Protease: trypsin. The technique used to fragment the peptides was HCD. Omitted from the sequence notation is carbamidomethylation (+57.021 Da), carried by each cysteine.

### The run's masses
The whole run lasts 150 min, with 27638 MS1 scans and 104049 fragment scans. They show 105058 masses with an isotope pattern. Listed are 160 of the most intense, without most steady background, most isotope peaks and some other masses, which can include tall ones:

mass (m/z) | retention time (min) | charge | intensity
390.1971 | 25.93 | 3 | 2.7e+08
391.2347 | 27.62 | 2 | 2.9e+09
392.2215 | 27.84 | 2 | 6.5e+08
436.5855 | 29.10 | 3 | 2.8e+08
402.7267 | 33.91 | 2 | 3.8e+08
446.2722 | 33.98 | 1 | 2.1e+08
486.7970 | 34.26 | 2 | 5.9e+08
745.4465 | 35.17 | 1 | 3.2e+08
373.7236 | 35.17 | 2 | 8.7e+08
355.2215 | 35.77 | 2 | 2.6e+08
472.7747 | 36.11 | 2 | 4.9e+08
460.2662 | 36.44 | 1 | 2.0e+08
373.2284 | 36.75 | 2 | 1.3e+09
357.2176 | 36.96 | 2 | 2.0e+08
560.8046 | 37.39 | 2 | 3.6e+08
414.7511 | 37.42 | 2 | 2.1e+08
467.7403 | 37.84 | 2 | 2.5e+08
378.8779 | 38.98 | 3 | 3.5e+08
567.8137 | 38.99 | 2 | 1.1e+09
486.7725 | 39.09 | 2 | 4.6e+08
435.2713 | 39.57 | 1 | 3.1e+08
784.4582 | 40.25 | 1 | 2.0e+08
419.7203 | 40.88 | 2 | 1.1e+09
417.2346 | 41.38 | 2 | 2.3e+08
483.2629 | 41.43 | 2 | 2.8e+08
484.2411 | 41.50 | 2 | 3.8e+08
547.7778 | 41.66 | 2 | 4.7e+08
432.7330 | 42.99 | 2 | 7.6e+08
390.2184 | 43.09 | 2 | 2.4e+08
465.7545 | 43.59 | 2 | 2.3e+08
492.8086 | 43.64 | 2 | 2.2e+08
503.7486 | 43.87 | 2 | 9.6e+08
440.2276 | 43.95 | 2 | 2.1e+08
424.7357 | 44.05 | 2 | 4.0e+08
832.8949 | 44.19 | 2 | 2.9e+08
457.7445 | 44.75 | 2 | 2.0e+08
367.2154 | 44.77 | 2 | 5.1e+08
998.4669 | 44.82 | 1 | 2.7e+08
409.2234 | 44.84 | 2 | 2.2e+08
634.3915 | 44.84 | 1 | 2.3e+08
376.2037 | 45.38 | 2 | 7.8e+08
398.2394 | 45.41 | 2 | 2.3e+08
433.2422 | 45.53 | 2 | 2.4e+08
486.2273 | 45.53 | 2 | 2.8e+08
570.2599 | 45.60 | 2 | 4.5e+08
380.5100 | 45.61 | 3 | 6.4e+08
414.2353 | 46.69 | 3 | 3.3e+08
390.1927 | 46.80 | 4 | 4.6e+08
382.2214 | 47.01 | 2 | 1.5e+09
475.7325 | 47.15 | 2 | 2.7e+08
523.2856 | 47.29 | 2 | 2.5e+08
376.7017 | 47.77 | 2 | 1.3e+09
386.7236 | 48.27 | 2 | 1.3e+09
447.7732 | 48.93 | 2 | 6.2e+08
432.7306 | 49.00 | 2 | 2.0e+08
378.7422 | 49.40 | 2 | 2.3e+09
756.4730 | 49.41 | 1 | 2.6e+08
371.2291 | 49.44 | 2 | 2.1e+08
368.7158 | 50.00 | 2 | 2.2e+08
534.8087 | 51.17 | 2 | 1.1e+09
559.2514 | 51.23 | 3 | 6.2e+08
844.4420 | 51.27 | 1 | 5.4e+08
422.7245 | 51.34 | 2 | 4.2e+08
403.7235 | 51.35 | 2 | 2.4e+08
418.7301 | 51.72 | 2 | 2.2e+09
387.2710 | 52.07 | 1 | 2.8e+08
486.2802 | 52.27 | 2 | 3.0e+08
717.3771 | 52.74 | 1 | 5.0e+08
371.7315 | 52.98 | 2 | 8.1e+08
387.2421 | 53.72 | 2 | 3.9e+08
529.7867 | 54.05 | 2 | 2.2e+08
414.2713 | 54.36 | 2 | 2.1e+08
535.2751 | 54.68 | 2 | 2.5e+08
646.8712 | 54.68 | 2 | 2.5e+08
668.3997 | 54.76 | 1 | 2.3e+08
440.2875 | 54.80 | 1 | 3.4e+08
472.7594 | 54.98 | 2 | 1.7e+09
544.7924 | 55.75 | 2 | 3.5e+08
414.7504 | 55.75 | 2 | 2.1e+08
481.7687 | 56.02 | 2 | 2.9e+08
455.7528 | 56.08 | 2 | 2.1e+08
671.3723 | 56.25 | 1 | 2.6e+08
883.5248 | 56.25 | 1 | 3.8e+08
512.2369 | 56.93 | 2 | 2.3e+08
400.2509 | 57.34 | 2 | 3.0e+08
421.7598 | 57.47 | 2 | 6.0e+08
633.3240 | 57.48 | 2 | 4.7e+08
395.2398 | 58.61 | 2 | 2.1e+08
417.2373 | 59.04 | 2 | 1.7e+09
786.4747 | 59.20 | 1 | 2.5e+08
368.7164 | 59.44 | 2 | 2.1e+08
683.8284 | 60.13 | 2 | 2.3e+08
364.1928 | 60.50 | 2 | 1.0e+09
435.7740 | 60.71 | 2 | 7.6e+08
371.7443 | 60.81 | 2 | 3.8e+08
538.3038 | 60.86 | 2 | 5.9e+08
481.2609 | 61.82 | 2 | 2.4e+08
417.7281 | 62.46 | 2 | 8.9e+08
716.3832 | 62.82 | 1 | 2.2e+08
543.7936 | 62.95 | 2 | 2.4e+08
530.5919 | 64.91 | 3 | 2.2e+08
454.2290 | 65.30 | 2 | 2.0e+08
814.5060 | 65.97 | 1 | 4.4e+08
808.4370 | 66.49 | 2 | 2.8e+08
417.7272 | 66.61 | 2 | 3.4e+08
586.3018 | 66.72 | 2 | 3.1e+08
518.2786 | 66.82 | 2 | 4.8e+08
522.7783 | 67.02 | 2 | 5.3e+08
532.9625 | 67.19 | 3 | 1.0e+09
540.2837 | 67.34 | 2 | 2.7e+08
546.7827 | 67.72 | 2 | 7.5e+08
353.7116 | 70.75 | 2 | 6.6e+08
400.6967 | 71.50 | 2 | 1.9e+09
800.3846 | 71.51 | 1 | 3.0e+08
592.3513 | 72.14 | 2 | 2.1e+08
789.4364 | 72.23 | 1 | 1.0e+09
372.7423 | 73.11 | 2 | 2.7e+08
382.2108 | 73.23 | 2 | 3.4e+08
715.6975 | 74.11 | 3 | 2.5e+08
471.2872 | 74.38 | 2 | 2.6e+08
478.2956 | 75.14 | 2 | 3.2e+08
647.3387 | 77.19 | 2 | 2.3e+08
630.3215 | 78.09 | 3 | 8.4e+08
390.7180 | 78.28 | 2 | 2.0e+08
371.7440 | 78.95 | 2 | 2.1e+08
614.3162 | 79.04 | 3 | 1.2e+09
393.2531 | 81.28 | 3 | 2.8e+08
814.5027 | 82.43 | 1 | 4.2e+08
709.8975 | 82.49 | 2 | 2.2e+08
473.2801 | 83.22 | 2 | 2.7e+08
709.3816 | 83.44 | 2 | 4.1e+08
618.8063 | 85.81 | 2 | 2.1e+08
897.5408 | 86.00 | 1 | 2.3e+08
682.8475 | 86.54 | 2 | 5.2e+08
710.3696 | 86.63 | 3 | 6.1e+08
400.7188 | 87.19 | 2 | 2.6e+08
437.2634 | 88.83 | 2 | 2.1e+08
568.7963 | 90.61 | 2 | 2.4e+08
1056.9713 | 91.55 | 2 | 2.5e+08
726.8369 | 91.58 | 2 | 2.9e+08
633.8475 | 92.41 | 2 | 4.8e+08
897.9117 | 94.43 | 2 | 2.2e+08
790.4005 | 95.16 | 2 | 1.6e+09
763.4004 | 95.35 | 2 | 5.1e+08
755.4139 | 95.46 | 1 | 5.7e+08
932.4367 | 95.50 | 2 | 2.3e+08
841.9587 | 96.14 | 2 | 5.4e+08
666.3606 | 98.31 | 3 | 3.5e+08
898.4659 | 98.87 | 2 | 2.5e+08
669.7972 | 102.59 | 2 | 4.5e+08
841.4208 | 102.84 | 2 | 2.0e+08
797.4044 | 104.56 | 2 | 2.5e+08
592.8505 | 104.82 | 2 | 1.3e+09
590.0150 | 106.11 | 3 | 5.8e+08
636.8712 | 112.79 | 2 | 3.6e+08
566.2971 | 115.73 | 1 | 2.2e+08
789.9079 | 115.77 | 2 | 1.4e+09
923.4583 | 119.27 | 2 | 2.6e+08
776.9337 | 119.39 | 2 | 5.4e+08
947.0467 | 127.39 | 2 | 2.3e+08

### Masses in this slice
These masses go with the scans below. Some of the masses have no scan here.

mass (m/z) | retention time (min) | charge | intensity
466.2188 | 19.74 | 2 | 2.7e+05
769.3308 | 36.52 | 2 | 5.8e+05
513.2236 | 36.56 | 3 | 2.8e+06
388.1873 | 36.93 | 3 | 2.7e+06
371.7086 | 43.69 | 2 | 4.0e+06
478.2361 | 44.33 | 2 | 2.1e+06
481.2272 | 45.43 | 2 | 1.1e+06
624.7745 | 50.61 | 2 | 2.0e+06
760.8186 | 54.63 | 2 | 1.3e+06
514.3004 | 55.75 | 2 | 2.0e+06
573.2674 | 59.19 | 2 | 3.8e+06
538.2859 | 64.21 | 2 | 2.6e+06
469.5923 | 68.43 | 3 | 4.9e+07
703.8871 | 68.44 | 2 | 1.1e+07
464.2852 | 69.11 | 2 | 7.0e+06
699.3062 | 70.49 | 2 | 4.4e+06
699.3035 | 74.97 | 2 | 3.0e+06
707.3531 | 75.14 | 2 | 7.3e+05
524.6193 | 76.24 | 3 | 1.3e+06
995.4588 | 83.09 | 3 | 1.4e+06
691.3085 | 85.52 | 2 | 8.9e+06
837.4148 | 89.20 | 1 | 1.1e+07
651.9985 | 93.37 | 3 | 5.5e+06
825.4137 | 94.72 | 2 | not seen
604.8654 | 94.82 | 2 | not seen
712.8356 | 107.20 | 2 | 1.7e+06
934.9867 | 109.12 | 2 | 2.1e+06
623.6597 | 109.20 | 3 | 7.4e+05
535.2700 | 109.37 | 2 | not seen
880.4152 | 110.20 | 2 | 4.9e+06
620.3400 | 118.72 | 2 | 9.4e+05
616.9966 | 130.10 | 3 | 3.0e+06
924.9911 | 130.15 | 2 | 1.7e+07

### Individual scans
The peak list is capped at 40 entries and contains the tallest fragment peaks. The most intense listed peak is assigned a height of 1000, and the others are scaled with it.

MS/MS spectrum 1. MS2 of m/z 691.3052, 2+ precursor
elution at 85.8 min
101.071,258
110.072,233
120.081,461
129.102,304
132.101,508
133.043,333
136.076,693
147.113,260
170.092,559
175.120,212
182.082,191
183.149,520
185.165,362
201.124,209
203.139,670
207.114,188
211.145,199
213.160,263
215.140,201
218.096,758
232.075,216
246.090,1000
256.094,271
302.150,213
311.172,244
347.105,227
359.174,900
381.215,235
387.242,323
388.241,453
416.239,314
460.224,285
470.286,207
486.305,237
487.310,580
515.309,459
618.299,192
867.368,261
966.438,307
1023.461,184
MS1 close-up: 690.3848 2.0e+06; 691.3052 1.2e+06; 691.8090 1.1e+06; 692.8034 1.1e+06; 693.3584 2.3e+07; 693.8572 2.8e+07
Marked peaks:
132.10,y1
203.14,y2
1023.46,y10
246.09,b2
359.17,b3
460.22,b4
618.30,b6
218.10,a2
347.11,internal ADC
101.07,immonium Q
133.04,immonium C(cam)
Proposed peptide: NMITGTSQADCAI, almost certain

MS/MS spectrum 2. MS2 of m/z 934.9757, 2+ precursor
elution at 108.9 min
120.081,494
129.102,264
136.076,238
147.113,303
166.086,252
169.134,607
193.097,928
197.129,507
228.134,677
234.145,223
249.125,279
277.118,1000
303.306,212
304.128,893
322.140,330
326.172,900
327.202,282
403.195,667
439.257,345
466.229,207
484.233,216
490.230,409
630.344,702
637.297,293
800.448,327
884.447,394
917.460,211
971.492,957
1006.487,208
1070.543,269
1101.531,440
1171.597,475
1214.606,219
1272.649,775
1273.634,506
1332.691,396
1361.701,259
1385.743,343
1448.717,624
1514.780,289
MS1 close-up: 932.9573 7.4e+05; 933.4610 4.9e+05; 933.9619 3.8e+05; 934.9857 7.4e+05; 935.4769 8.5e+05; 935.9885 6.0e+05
Marked peaks:
147.11,y1
884.45,y7
971.49,y8
1070.54,y9
1171.60,y10
1272.65,y11
1385.74,y12
1514.78,y13
484.23,b5
129.10,y1-18
466.23,b5-18
228.13,a3
326.17,internal PVE
439.26,internal PVEL
120.08,immonium F
136.08,immonium Y
Proposed peptide: SAPVELTTVSGYQEFLK, highly likely

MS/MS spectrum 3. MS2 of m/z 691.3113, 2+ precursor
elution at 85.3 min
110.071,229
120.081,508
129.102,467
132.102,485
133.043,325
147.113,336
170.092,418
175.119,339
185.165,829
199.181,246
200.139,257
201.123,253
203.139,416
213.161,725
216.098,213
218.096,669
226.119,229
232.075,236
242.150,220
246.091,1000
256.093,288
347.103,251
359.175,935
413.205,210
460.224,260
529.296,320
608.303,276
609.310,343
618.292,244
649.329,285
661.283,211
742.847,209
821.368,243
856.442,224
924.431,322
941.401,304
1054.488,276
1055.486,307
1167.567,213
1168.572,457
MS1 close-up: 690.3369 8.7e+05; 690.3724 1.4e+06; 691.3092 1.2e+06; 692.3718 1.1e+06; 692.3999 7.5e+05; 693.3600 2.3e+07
Same precursor as scan 1. Recurring here: that scan's b2, b3, b4, b6, y1 and y2.
Marked peaks:
132.10,y1
203.14,y2
246.09,b2
359.18,b3
460.22,b4
618.29,b6
218.10,a2
347.10,internal ADC
133.04,immonium C(cam)
Proposed peptide: NMITGTSQADCAI, almost certain

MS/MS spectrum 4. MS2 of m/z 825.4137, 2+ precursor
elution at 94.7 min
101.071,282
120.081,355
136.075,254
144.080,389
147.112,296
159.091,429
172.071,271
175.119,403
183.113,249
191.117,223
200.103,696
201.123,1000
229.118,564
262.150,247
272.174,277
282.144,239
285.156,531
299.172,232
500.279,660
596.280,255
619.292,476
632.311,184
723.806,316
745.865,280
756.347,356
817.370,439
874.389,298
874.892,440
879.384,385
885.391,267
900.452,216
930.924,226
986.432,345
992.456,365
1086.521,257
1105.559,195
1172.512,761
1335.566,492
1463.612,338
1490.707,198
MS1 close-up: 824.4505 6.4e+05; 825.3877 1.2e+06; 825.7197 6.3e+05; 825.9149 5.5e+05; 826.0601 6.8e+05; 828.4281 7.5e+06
Marked peaks:
175.12,y1
262.15,y2
632.31,y5
879.38,y7
992.46,y8
1105.56,y9
101.07,immonium Q
Proposed peptide: TSVEQLISCPICSR, more likely than not; alternatively TVSEQLISCPICSR, less likely
The order of two neighbouring residues is in doubt.

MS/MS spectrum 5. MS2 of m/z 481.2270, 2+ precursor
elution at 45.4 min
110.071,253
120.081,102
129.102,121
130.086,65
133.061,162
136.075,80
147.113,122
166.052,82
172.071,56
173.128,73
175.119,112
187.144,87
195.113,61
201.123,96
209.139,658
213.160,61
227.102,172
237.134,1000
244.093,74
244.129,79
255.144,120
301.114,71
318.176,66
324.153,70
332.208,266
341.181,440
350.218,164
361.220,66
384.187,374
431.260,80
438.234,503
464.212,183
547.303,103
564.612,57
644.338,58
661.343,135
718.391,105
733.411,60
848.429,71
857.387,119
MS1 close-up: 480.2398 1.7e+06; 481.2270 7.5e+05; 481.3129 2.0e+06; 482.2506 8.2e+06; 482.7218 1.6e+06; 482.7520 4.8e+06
Marked peaks:
175.12,y1
361.22,y3
547.30,y4
661.34,y5
172.07,b2
301.11,b3
Proposed peptide: NGENWSVR, highly likely

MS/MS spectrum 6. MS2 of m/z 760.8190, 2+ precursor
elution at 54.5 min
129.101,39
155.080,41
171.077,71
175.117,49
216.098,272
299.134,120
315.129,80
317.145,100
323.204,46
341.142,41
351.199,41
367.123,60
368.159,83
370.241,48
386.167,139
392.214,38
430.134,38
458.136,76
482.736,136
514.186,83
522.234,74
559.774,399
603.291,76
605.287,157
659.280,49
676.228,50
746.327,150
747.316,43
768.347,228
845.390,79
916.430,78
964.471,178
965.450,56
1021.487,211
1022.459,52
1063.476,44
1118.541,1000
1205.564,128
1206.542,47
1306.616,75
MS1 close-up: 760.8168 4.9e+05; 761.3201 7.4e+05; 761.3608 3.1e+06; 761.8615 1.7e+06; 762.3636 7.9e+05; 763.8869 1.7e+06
Marked peaks:
522.23,y5
659.28,y6
746.33,y7
845.39,y8
916.43,y9
458.14,b4
676.23,b6
129.10,y1-18
Proposed peptide: [-17.0265]-QEGCFAVSHGCTGK, highly likely

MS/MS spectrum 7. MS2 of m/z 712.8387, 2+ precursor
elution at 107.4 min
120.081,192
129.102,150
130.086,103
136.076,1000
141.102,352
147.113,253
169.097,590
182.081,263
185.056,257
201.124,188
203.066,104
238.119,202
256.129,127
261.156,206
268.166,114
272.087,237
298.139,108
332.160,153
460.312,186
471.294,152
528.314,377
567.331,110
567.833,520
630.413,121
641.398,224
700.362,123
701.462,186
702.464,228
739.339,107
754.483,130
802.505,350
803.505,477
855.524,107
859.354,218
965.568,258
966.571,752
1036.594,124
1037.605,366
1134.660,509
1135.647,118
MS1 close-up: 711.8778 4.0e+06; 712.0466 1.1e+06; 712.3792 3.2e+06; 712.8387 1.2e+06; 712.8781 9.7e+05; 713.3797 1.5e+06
Marked peaks:
147.11,y1
739.34,y5
203.07,b2
129.10,y1-18
130.09,y1-17
185.06,b2-18
298.14,b3-18
136.08,immonium Y
Proposed peptide: DSIEQLYQDWK, highly likely
Probably mixed in: APVTVAQYGDNYTLLGPLNK, 3+, precursor 712.05. Ions: b2 169.10, y2 261.16, b3 268.17, y4 471.29, y5 528.31, y6 641.40, y7 754.48, y8 855.52

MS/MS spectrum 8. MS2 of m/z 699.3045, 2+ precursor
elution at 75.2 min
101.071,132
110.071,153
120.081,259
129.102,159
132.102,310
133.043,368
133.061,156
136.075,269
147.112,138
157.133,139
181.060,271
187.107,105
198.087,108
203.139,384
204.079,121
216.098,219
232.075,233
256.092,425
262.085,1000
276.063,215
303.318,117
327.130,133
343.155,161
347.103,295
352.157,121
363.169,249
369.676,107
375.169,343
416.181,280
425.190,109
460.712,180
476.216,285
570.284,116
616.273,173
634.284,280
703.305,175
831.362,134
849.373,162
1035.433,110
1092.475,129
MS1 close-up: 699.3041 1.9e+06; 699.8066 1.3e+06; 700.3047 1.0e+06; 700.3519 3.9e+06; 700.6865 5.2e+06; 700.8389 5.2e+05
Against scan 3, this peptide measures about 15.99 Da heavier. Shared peaks include that scan's y1 and y2. Moved by the same mass: that scan's b2 to 262.09, b3 to 375.17, b4 to 476.22, b6 to 634.28.
Marked peaks:
132.10,y1
203.14,y2
363.17,y3
262.09,b2
375.17,b3
476.22,b4
634.28,b6
849.37,b8
1035.43,b10
198.09,b2-64
570.28,b6-64
616.27,b6-18
703.31,b7-18
831.36,b8-18
204.08,internal CA-28
216.10,internal SQ
232.08,internal CA
276.06,internal DC
347.10,internal ADC
101.07,immonium Q
133.04,immonium C(cam)
Proposed peptide: NM[+15.9949]ITGTSQADCAI, almost certain

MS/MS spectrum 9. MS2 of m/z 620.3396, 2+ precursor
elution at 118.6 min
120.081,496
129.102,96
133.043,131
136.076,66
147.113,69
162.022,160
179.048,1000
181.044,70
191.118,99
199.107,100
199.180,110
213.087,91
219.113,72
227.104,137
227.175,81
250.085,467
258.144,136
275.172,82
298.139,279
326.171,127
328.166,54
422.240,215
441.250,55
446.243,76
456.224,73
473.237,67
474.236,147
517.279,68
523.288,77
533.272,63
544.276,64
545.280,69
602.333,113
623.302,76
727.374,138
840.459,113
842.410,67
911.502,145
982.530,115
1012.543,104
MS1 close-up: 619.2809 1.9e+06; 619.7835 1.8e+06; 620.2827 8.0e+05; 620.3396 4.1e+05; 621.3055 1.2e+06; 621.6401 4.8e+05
Marked peaks:
147.11,y1
441.25,y3
727.37,y6
840.46,y7
911.50,y8
982.53,y9
258.14,b3
129.10,y1-18
120.08,immonium F
Proposed peptide: SGLAALASQFFK, almost certain

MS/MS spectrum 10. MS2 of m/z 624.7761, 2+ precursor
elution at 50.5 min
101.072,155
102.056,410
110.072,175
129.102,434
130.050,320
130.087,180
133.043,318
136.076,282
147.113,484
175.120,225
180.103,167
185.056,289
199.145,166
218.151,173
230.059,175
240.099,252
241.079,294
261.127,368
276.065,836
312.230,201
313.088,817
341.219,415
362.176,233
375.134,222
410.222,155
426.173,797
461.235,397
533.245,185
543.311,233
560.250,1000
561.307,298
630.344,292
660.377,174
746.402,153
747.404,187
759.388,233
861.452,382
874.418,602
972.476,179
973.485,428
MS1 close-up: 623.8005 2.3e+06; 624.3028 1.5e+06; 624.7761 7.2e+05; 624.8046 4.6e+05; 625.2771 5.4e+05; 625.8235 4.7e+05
Marked peaks:
147.11,y1
218.15,y2
543.31,y5
630.34,y6
759.39,y7
874.42,y8
973.49,y9
276.07,b2
375.13,b3
129.10,y1-18
130.09,y1-17
133.04,a1
102.06,immonium E
Proposed peptide: CDVDESPDIAK, almost certain

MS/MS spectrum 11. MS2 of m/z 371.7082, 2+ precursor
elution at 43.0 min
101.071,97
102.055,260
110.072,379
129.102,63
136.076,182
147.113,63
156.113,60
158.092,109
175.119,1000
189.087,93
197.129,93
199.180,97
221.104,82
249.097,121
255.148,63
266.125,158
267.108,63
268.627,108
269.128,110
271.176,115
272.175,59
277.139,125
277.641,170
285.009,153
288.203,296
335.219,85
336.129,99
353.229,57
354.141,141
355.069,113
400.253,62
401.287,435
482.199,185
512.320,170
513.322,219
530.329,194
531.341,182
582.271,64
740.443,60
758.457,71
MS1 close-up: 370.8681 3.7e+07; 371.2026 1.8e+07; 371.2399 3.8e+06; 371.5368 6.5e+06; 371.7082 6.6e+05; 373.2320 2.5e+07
Marked peaks:
147.11,y1
400.25,y4
129.10,y1-18
Proposed peptide: DGGLGPVK, highly likely
Probably mixed in: SEHQVELIR, 3+, precursor 370.87. Ions: y1 175.12, y2 288.20, b3 354.14, y3 401.29, b4 482.20, y4 530.33

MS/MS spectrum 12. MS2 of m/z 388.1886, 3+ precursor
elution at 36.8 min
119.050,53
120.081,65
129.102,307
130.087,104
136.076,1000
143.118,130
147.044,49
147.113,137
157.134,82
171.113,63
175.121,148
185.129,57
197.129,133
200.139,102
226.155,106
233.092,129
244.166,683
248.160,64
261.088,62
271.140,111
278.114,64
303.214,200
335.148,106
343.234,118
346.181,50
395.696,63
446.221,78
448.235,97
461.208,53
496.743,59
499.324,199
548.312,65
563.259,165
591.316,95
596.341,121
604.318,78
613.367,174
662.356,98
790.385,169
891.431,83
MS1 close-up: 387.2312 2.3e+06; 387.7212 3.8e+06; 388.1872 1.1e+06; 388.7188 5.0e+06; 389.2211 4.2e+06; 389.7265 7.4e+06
Marked peaks:
175.12,y1
335.15,y2
448.24,y3
563.26,y4
346.18,y5^2+
461.21,y7^2+
Proposed peptide: QLDDKDICR, highly likely

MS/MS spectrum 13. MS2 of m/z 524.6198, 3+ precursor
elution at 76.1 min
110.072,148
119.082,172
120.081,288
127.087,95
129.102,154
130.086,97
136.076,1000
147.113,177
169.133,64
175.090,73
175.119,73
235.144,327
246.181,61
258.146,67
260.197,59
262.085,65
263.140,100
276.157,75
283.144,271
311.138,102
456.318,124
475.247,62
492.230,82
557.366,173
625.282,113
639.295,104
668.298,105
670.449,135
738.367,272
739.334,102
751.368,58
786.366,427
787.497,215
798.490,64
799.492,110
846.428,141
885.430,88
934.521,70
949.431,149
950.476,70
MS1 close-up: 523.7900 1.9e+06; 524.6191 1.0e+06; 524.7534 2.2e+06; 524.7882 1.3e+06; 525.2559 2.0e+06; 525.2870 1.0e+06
Marked peaks:
147.11,y1
260.20,y2
456.32,y4
557.37,y5
670.45,y6
668.30,b7
739.33,b8
129.10,y1-18
130.09,y1-17
258.15,internal SVA
110.07,immonium H
136.08,immonium Y
Proposed peptide: AHSSVADAYLTPVIK, almost certain
Probably mixed in: VYFFSEEK, 2+, precursor 524.75. Ions: b2 263.14, y2 276.16, y4 492.23, y5 639.30, y6 786.37, y7 949.43

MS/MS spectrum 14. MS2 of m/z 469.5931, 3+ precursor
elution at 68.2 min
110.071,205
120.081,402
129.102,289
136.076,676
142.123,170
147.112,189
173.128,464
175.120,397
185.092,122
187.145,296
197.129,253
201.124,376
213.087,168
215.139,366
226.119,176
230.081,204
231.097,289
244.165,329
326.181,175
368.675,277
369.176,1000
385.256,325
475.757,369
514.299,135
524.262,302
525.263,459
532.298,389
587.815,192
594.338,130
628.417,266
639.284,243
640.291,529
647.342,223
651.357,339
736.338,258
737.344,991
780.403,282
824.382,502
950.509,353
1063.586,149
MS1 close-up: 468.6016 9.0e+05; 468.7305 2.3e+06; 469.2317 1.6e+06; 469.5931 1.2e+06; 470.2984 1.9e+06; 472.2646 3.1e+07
Marked peaks:
175.12,y1
385.26,y3
514.30,y4
651.36,y5
326.18,y5^2+
780.40,y6
950.51,y8
475.76,y8^2+
1063.59,y9
532.30,y9^2+
647.34,y11^2+
215.14,b2
587.82,y10-18^2+
197.13,b2-18
187.15,a2
110.07,immonium H
Proposed peptide: ITELGLEHEPLR, almost certain

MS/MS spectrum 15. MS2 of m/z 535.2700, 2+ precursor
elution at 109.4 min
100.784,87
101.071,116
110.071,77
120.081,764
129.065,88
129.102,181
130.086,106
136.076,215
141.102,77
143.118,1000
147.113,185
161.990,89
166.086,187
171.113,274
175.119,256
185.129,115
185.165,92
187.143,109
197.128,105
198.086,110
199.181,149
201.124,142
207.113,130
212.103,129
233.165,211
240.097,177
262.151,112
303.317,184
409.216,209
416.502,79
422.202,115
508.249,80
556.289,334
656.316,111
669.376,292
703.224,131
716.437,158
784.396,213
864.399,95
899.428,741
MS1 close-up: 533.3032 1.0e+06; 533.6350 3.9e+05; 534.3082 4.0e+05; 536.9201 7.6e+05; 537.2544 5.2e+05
Marked peaks:
175.12,y1
262.15,y2
409.22,y3
556.29,y4
669.38,y5
784.40,y6
899.43,y7
171.11,b2
143.12,a2
120.08,immonium F
Proposed peptide: GIDDLFFSR, almost certain

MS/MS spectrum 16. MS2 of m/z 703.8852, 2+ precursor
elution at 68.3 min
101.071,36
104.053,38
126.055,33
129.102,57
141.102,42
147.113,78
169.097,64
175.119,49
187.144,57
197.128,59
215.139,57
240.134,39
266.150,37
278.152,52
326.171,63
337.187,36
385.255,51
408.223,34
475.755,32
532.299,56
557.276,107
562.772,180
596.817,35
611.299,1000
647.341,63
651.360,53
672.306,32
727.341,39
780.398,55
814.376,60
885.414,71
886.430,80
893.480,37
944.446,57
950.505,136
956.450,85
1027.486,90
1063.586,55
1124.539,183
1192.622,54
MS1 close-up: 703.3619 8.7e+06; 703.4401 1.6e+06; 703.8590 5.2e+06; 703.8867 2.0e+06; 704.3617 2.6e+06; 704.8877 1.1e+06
Same neutral mass as scan 14, in a different charge state and at about the same time. Shared peaks include scan 14's y3, y5, y6, y8, y8^2+, y9, y9^2+ and y11^2+.
Marked peaks:
175.12,y1
385.26,y3
651.36,y5
780.40,y6
950.51,y8
475.76,y8^2+
1063.59,y9
532.30,y9^2+
1192.62,y10
596.82,y10^2+
647.34,y11^2+
215.14,b2
893.48,b8
197.13,b2-18
326.17,b3-18
187.14,a2
Proposed peptide: ITELGLEHEPLR, almost certain

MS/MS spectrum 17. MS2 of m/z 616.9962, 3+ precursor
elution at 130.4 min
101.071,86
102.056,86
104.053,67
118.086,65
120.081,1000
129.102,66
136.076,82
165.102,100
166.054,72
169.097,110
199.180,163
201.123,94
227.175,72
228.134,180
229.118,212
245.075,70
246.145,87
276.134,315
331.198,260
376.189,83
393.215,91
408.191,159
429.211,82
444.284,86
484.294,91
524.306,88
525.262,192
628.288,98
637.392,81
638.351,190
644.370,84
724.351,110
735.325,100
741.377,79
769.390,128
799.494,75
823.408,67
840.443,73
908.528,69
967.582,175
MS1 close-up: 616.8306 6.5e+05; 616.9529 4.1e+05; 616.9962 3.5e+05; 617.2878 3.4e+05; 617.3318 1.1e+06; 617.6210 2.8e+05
Marked peaks:
331.20,y3
444.28,y4
799.49,y7
967.58,y9
484.29,y9^2+
735.33,b7
129.10,y1-18
524.31,internal PAILE
637.39,internal PAILEI
102.06,immonium E
120.08,immonium F
Proposed peptide: VDSFTNAFPAILEIPSK, highly likely

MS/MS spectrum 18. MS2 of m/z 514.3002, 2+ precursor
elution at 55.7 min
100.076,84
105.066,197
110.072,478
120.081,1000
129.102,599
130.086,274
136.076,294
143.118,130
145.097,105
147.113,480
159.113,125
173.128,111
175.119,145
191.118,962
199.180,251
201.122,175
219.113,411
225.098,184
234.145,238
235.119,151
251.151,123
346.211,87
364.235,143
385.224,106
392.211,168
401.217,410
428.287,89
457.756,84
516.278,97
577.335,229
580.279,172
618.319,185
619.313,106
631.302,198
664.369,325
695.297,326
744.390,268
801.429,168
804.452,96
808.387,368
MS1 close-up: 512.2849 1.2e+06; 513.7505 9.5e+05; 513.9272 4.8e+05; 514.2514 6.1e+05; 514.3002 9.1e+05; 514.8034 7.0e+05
Marked peaks:
147.11,y1
234.15,y2
577.34,y5
664.37,y6
801.43,y7
401.22,y7^2+
457.76,y8^2+
364.24,b3
129.10,y1-18
130.09,y1-17
392.21,y7-18^2+
199.18,a2
225.10,internal HS
251.15,internal LH
110.07,immonium H
120.08,immonium F
Proposed peptide: LLHSPFVSK, almost certain

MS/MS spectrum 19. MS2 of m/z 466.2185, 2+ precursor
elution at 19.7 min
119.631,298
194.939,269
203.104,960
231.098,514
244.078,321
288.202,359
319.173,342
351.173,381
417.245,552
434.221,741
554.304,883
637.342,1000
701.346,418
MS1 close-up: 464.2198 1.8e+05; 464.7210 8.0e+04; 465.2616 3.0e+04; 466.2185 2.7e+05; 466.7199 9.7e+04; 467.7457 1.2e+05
Marked peaks:
288.20,y2
417.25,y3
554.30,y4
701.35,y5
351.17,y5^2+
231.10,b2
637.34,y5-64
319.17,y5-64^2+
203.10,a2
434.22,p-64^2+
Proposed peptide: TEM[+15.9949]HELR, almost certain

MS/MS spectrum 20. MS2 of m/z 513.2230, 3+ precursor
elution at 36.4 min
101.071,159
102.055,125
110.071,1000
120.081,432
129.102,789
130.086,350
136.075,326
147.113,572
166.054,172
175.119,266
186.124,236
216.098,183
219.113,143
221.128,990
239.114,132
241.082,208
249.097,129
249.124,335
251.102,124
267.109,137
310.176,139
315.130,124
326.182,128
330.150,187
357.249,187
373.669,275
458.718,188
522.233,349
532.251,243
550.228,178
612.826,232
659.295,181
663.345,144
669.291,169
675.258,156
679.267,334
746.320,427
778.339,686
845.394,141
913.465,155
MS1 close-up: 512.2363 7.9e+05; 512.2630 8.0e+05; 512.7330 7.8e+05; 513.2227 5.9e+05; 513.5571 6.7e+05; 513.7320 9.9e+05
Relative to scan 6, this peptide measures about 17.02 Da heavier. Recurring here: scan 6's y5, y6, y7 and y8.
Marked peaks:
147.11,y1
522.23,y5
659.30,y6
330.15,y6^2+
746.32,y7
373.67,y7^2+
845.39,y8
458.72,y9^2+
532.25,y10^2+
315.13,b3
129.10,y1-18
130.09,y1-17
186.12,y2-18
241.08,b2-17
675.26,b6-18
101.07,a1
219.11,internal FA
102.06,immonium E
110.07,immonium H
120.08,immonium F
Proposed peptide: QEGCFAVSHGCTGK, almost certain

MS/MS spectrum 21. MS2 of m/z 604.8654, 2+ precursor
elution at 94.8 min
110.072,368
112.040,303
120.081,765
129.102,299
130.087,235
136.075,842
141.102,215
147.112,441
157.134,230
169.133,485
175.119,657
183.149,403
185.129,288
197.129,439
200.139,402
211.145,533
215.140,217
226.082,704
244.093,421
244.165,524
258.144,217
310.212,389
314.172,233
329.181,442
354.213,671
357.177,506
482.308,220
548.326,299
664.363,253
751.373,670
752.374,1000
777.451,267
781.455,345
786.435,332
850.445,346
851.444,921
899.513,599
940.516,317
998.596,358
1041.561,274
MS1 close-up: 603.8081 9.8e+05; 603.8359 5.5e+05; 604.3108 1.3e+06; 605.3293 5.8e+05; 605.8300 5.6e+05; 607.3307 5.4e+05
Marked peaks:
147.11,y1
244.17,y2
786.44,y7
899.51,y8
998.60,y9
548.33,y10^2+
211.15,b2
310.21,b3
129.10,y1-18
130.09,y1-17
183.15,a2
Proposed peptide: LPVLQVSDLPK, almost certain

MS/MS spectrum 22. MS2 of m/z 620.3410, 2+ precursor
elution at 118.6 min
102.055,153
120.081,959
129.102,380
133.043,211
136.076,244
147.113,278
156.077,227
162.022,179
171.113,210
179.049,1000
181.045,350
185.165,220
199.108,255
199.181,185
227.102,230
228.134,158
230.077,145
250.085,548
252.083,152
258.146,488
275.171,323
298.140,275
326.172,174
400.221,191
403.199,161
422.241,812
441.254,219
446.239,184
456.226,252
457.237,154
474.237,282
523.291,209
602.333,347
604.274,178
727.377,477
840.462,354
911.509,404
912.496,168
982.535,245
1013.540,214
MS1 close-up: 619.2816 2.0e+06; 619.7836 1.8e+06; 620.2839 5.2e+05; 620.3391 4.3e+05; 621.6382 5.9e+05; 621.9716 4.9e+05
Same precursor as scan 9 and at about the same time. The peaks in common include that scan's b3, y1, y3, y6, y7, y8 and y9.
Marked peaks:
147.11,y1
441.25,y3
727.38,y6
840.46,y7
911.51,y8
982.54,y9
258.15,b3
400.22,b5
129.10,y1-18
120.08,immonium F
Proposed peptide: SGLAALASQFFK, almost certain

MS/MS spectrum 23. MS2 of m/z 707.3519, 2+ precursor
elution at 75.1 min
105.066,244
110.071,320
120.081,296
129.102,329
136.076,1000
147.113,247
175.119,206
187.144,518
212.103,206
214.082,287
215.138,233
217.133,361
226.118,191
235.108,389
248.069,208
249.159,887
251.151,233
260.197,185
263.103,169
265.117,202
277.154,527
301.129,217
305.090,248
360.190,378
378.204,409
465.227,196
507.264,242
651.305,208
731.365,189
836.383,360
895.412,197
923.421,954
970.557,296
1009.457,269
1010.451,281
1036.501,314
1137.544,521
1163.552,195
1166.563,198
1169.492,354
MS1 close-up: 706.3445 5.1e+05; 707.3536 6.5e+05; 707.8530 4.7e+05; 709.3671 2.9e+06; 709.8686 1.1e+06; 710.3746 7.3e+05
Marked peaks:
147.11,y1
465.23,y5
651.31,y6
836.38,y8
923.42,y9
1137.54,y11
277.15,b2
378.20,b3
1036.50,b9
129.10,y1-18
360.19,b3-18
249.16,a2
187.14,internal TI-28
215.14,internal TI
265.12,internal YT
136.08,immonium Y
Proposed peptide: LYTISGQWSGSSK, almost certain

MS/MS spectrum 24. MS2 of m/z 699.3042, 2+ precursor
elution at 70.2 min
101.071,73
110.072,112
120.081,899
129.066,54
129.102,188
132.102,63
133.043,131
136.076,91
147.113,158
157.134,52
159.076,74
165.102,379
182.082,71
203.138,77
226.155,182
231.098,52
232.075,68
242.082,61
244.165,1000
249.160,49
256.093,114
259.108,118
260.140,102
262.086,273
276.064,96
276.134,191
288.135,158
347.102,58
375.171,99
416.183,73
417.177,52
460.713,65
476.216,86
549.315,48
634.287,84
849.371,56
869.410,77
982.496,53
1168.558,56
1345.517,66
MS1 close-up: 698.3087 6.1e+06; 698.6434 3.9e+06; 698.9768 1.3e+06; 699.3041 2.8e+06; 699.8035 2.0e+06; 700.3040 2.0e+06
Same precursor as scan 8, but 5 min earlier. The peaks in common include that scan's b2, b3, b4, b6, b8, y1 and y2.
Marked peaks:
132.10,y1
203.14,y2
262.09,b2
375.17,b3
476.22,b4
634.29,b6
849.37,b8
101.07,immonium Q
133.04,immonium C(cam)
Proposed peptide: NM[+15.9949]ITGTSQADCAI, highly likely

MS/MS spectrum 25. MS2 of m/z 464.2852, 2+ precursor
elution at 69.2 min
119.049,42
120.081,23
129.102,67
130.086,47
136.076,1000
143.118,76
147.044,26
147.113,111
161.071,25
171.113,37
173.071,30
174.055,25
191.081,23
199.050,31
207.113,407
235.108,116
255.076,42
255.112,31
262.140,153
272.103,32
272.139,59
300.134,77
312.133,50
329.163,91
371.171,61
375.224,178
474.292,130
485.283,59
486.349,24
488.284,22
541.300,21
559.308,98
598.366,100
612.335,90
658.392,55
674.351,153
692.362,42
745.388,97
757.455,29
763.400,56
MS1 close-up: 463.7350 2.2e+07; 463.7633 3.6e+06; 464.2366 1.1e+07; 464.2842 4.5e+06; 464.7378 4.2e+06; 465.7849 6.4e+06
Marked peaks:
147.11,y1
488.28,y5
658.39,y7
757.46,y8
171.11,b2
129.10,y1-18
130.09,y1-17
143.12,a2
Proposed peptide: GIVGLANVGK, more likely than not

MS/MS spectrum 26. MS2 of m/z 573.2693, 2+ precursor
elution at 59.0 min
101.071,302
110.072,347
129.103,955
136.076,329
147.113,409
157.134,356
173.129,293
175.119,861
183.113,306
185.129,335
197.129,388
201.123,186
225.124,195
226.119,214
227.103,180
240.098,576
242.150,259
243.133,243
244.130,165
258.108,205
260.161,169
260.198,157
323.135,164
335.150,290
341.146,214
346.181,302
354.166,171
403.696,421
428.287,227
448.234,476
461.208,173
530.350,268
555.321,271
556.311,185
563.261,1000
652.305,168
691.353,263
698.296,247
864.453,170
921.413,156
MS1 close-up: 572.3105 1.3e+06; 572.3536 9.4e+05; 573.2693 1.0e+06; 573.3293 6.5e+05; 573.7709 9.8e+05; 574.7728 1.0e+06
Relative to scan 12, this peptide measures about 17.02 Da lighter. Recurring here: scan 12's y1, y2, y3, y4, y5^2+ and y7^2+.
Marked peaks:
175.12,y1
335.15,y2
448.23,y3
563.26,y4
691.35,y5
346.18,y5^2+
403.70,y6^2+
921.41,y7
461.21,y7^2+
225.12,b2
698.30,b6
197.13,a2
101.07,immonium Q
Proposed peptide: [-17.0265]-QLDDKDICR, almost certain

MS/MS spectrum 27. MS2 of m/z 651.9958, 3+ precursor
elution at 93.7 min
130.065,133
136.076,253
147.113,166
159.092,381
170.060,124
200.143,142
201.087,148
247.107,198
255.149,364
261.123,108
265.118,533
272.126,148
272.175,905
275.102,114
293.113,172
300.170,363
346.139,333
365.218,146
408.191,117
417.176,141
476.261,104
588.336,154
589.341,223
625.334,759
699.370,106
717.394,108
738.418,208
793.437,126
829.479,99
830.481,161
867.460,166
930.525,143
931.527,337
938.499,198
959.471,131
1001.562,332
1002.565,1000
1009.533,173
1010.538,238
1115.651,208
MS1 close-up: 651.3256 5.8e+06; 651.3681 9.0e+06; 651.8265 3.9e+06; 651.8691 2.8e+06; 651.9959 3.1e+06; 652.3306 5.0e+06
Marked peaks:
625.33,y5
793.44,y7
959.47,b11
300.17,y2-18
159.09,immonium W
Proposed peptide: ANSGHPGAPLGMAPAAHVLW, about even

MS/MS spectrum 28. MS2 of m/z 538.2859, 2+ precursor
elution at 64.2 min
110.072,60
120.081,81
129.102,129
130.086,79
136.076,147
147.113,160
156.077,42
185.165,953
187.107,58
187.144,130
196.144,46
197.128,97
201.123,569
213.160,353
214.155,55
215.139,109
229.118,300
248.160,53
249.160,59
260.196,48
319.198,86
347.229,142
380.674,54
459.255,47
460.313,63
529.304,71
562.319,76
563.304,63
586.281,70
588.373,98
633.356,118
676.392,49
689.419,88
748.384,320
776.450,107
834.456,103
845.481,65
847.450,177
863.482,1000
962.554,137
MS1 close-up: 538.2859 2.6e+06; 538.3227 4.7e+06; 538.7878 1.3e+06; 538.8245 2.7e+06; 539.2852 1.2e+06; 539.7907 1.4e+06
Marked peaks:
147.11,y1
248.16,y2
319.20,y3
562.32,y6
633.36,y7
748.38,y8
847.45,y9
229.12,b2
129.10,y1-18
130.09,y1-17
201.12,a2
Proposed peptide: DLVDASGVATK, almost certain
Probably mixed in: IVSSTGALSLK, 2+, precursor 538.32. Ions: b2 213.16, y2 260.20, y3 347.23, y4 460.31, y6 588.37, y7 689.42, y8 776.45, y9 863.48, y10 962.55

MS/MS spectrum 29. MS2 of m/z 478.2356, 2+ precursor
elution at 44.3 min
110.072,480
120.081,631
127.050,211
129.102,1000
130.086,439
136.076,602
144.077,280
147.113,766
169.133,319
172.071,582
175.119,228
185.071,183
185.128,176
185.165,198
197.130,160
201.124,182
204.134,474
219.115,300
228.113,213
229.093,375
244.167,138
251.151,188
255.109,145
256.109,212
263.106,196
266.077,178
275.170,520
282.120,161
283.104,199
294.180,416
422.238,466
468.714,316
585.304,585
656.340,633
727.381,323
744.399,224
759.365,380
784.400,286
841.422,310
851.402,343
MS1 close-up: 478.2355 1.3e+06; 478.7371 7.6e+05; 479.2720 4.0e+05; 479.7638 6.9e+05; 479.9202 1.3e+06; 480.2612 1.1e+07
Marked peaks:
147.11,y1
204.13,y2
275.17,y3
422.24,y4
585.30,y5
656.34,y6
727.38,y7
784.40,y8
841.42,y9
172.07,b2
229.09,b3
129.10,y1-18
130.09,y1-17
282.12,b4-18
283.10,b4-17
144.08,a2
219.12,internal FA
120.08,immonium F
136.08,immonium Y
Proposed peptide: NGGAAYFAGK, almost certain

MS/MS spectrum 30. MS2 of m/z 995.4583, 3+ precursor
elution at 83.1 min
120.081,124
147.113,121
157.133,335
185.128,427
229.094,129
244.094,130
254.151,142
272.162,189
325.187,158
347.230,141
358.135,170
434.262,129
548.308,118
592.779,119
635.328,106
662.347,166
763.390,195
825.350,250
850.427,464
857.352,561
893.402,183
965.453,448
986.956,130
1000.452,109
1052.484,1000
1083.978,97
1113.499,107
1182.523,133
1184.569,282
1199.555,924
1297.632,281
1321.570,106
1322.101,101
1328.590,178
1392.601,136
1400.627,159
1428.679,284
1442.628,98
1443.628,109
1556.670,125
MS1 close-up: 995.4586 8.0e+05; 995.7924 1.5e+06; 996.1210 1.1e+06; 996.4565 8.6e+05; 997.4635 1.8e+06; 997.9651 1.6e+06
Marked peaks:
147.11,y1
347.23,y3
434.26,y4
548.31,y5
662.35,y6
763.39,y7
850.43,y8
965.45,y9
1052.48,y10
1199.56,y11
1328.59,y12
1442.63,y13
1556.67,y14
1083.98,y19^2+
1321.57,y24^2+
1400.63,y26^2+
185.13,b2
272.16,b3
1184.57,b12
592.78,b12^2+
1297.63,b13
1428.68,b14
893.40,b17^2+
1182.52,y11-17
254.15,b3-18
325.19,b4-18
157.13,a2
229.09,internal NN
244.09,internal NE
358.14,internal NNE
120.08,immonium F
1443.63,y13 iso1
Proposed peptide: LASASSSLTHNDLMNNEFSDSTNNSSLK, almost certain

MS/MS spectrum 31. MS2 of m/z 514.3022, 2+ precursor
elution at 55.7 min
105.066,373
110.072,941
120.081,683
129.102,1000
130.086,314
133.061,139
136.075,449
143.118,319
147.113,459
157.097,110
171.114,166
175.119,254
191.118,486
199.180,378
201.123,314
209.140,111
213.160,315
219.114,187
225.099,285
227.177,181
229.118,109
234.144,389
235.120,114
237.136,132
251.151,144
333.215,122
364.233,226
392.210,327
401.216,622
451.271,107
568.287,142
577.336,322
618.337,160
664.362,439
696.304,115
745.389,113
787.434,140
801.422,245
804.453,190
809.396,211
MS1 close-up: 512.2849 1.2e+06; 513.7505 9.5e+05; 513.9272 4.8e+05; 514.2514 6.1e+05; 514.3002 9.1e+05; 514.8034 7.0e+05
The same precursor as scan 18 and at about the same time. The peaks in common include that scan's b3, y1, y2, y5, y6, y7 and y7^2+.
Marked peaks:
147.11,y1
234.14,y2
333.22,y3
577.34,y5
664.36,y6
801.42,y7
401.22,y7^2+
227.18,b2
364.23,b3
451.27,b4
129.10,y1-18
130.09,y1-17
392.21,y7-18^2+
199.18,a2
225.10,internal HS
251.15,internal LH
110.07,immonium H
120.08,immonium F
Proposed peptide: LLHSPFVSK, almost certain

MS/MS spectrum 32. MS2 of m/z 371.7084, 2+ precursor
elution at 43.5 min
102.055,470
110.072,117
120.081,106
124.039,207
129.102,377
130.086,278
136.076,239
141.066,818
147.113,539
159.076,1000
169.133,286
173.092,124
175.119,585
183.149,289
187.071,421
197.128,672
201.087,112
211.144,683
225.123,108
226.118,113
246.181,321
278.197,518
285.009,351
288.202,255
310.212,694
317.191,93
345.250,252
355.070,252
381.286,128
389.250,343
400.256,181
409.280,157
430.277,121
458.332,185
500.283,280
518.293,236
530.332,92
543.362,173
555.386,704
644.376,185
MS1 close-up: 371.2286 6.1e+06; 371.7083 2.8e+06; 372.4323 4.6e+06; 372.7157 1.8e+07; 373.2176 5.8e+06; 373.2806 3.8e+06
Marked peaks:
147.11,y1
246.18,y2
400.26,y4
129.10,y1-18
130.09,y1-17
Proposed peptide: DGGLGPVK, highly likely

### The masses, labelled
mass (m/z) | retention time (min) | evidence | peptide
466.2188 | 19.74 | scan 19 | TEM[+15.9949]HELR
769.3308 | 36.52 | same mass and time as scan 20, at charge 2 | QEGCFAVSHGCTGK
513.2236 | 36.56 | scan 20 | QEGCFAVSHGCTGK
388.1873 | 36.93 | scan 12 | QLDDKDICR
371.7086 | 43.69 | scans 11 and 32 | DGGLGPVK
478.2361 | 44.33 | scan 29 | NGGAAYFAGK
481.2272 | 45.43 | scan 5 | NGENWSVR
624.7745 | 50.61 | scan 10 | CDVDESPDIAK
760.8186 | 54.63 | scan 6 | [-17.0265]-QEGCFAVSHGCTGK
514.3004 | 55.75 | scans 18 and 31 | LLHSPFVSK
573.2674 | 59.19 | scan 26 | [-17.0265]-QLDDKDICR
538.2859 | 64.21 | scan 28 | DLVDASGVATK
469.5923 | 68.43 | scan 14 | ITELGLEHEPLR
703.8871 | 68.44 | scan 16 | ITELGLEHEPLR
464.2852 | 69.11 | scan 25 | GIVGLANVGK (uncertain)
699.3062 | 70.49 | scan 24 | NM[+15.9949]ITGTSQADCAI
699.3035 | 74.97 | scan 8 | NM[+15.9949]ITGTSQADCAI
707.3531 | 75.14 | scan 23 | LYTISGQWSGSSK
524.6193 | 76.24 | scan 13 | AHSSVADAYLTPVIK
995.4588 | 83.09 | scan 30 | LASASSSLTHNDLMNNEFSDSTNNSSLK
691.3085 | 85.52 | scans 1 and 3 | NMITGTSQADCAI
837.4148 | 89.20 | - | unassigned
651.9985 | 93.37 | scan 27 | ANSGHPGAPLGMAPAAHVLW (only a guess)
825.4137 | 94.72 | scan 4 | TSVEQLISCPICSR (uncertain)
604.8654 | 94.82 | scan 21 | LPVLQVSDLPK
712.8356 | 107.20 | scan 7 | DSIEQLYQDWK
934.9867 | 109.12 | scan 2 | SAPVELTTVSGYQEFLK
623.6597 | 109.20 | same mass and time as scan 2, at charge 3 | SAPVELTTVSGYQEFLK
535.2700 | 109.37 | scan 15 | GIDDLFFSR
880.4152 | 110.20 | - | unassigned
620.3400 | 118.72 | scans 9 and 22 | SGLAALASQFFK
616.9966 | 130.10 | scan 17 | VDSFTNAFPAILEIPSK
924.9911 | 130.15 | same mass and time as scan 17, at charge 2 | VDSFTNAFPAILEIPSK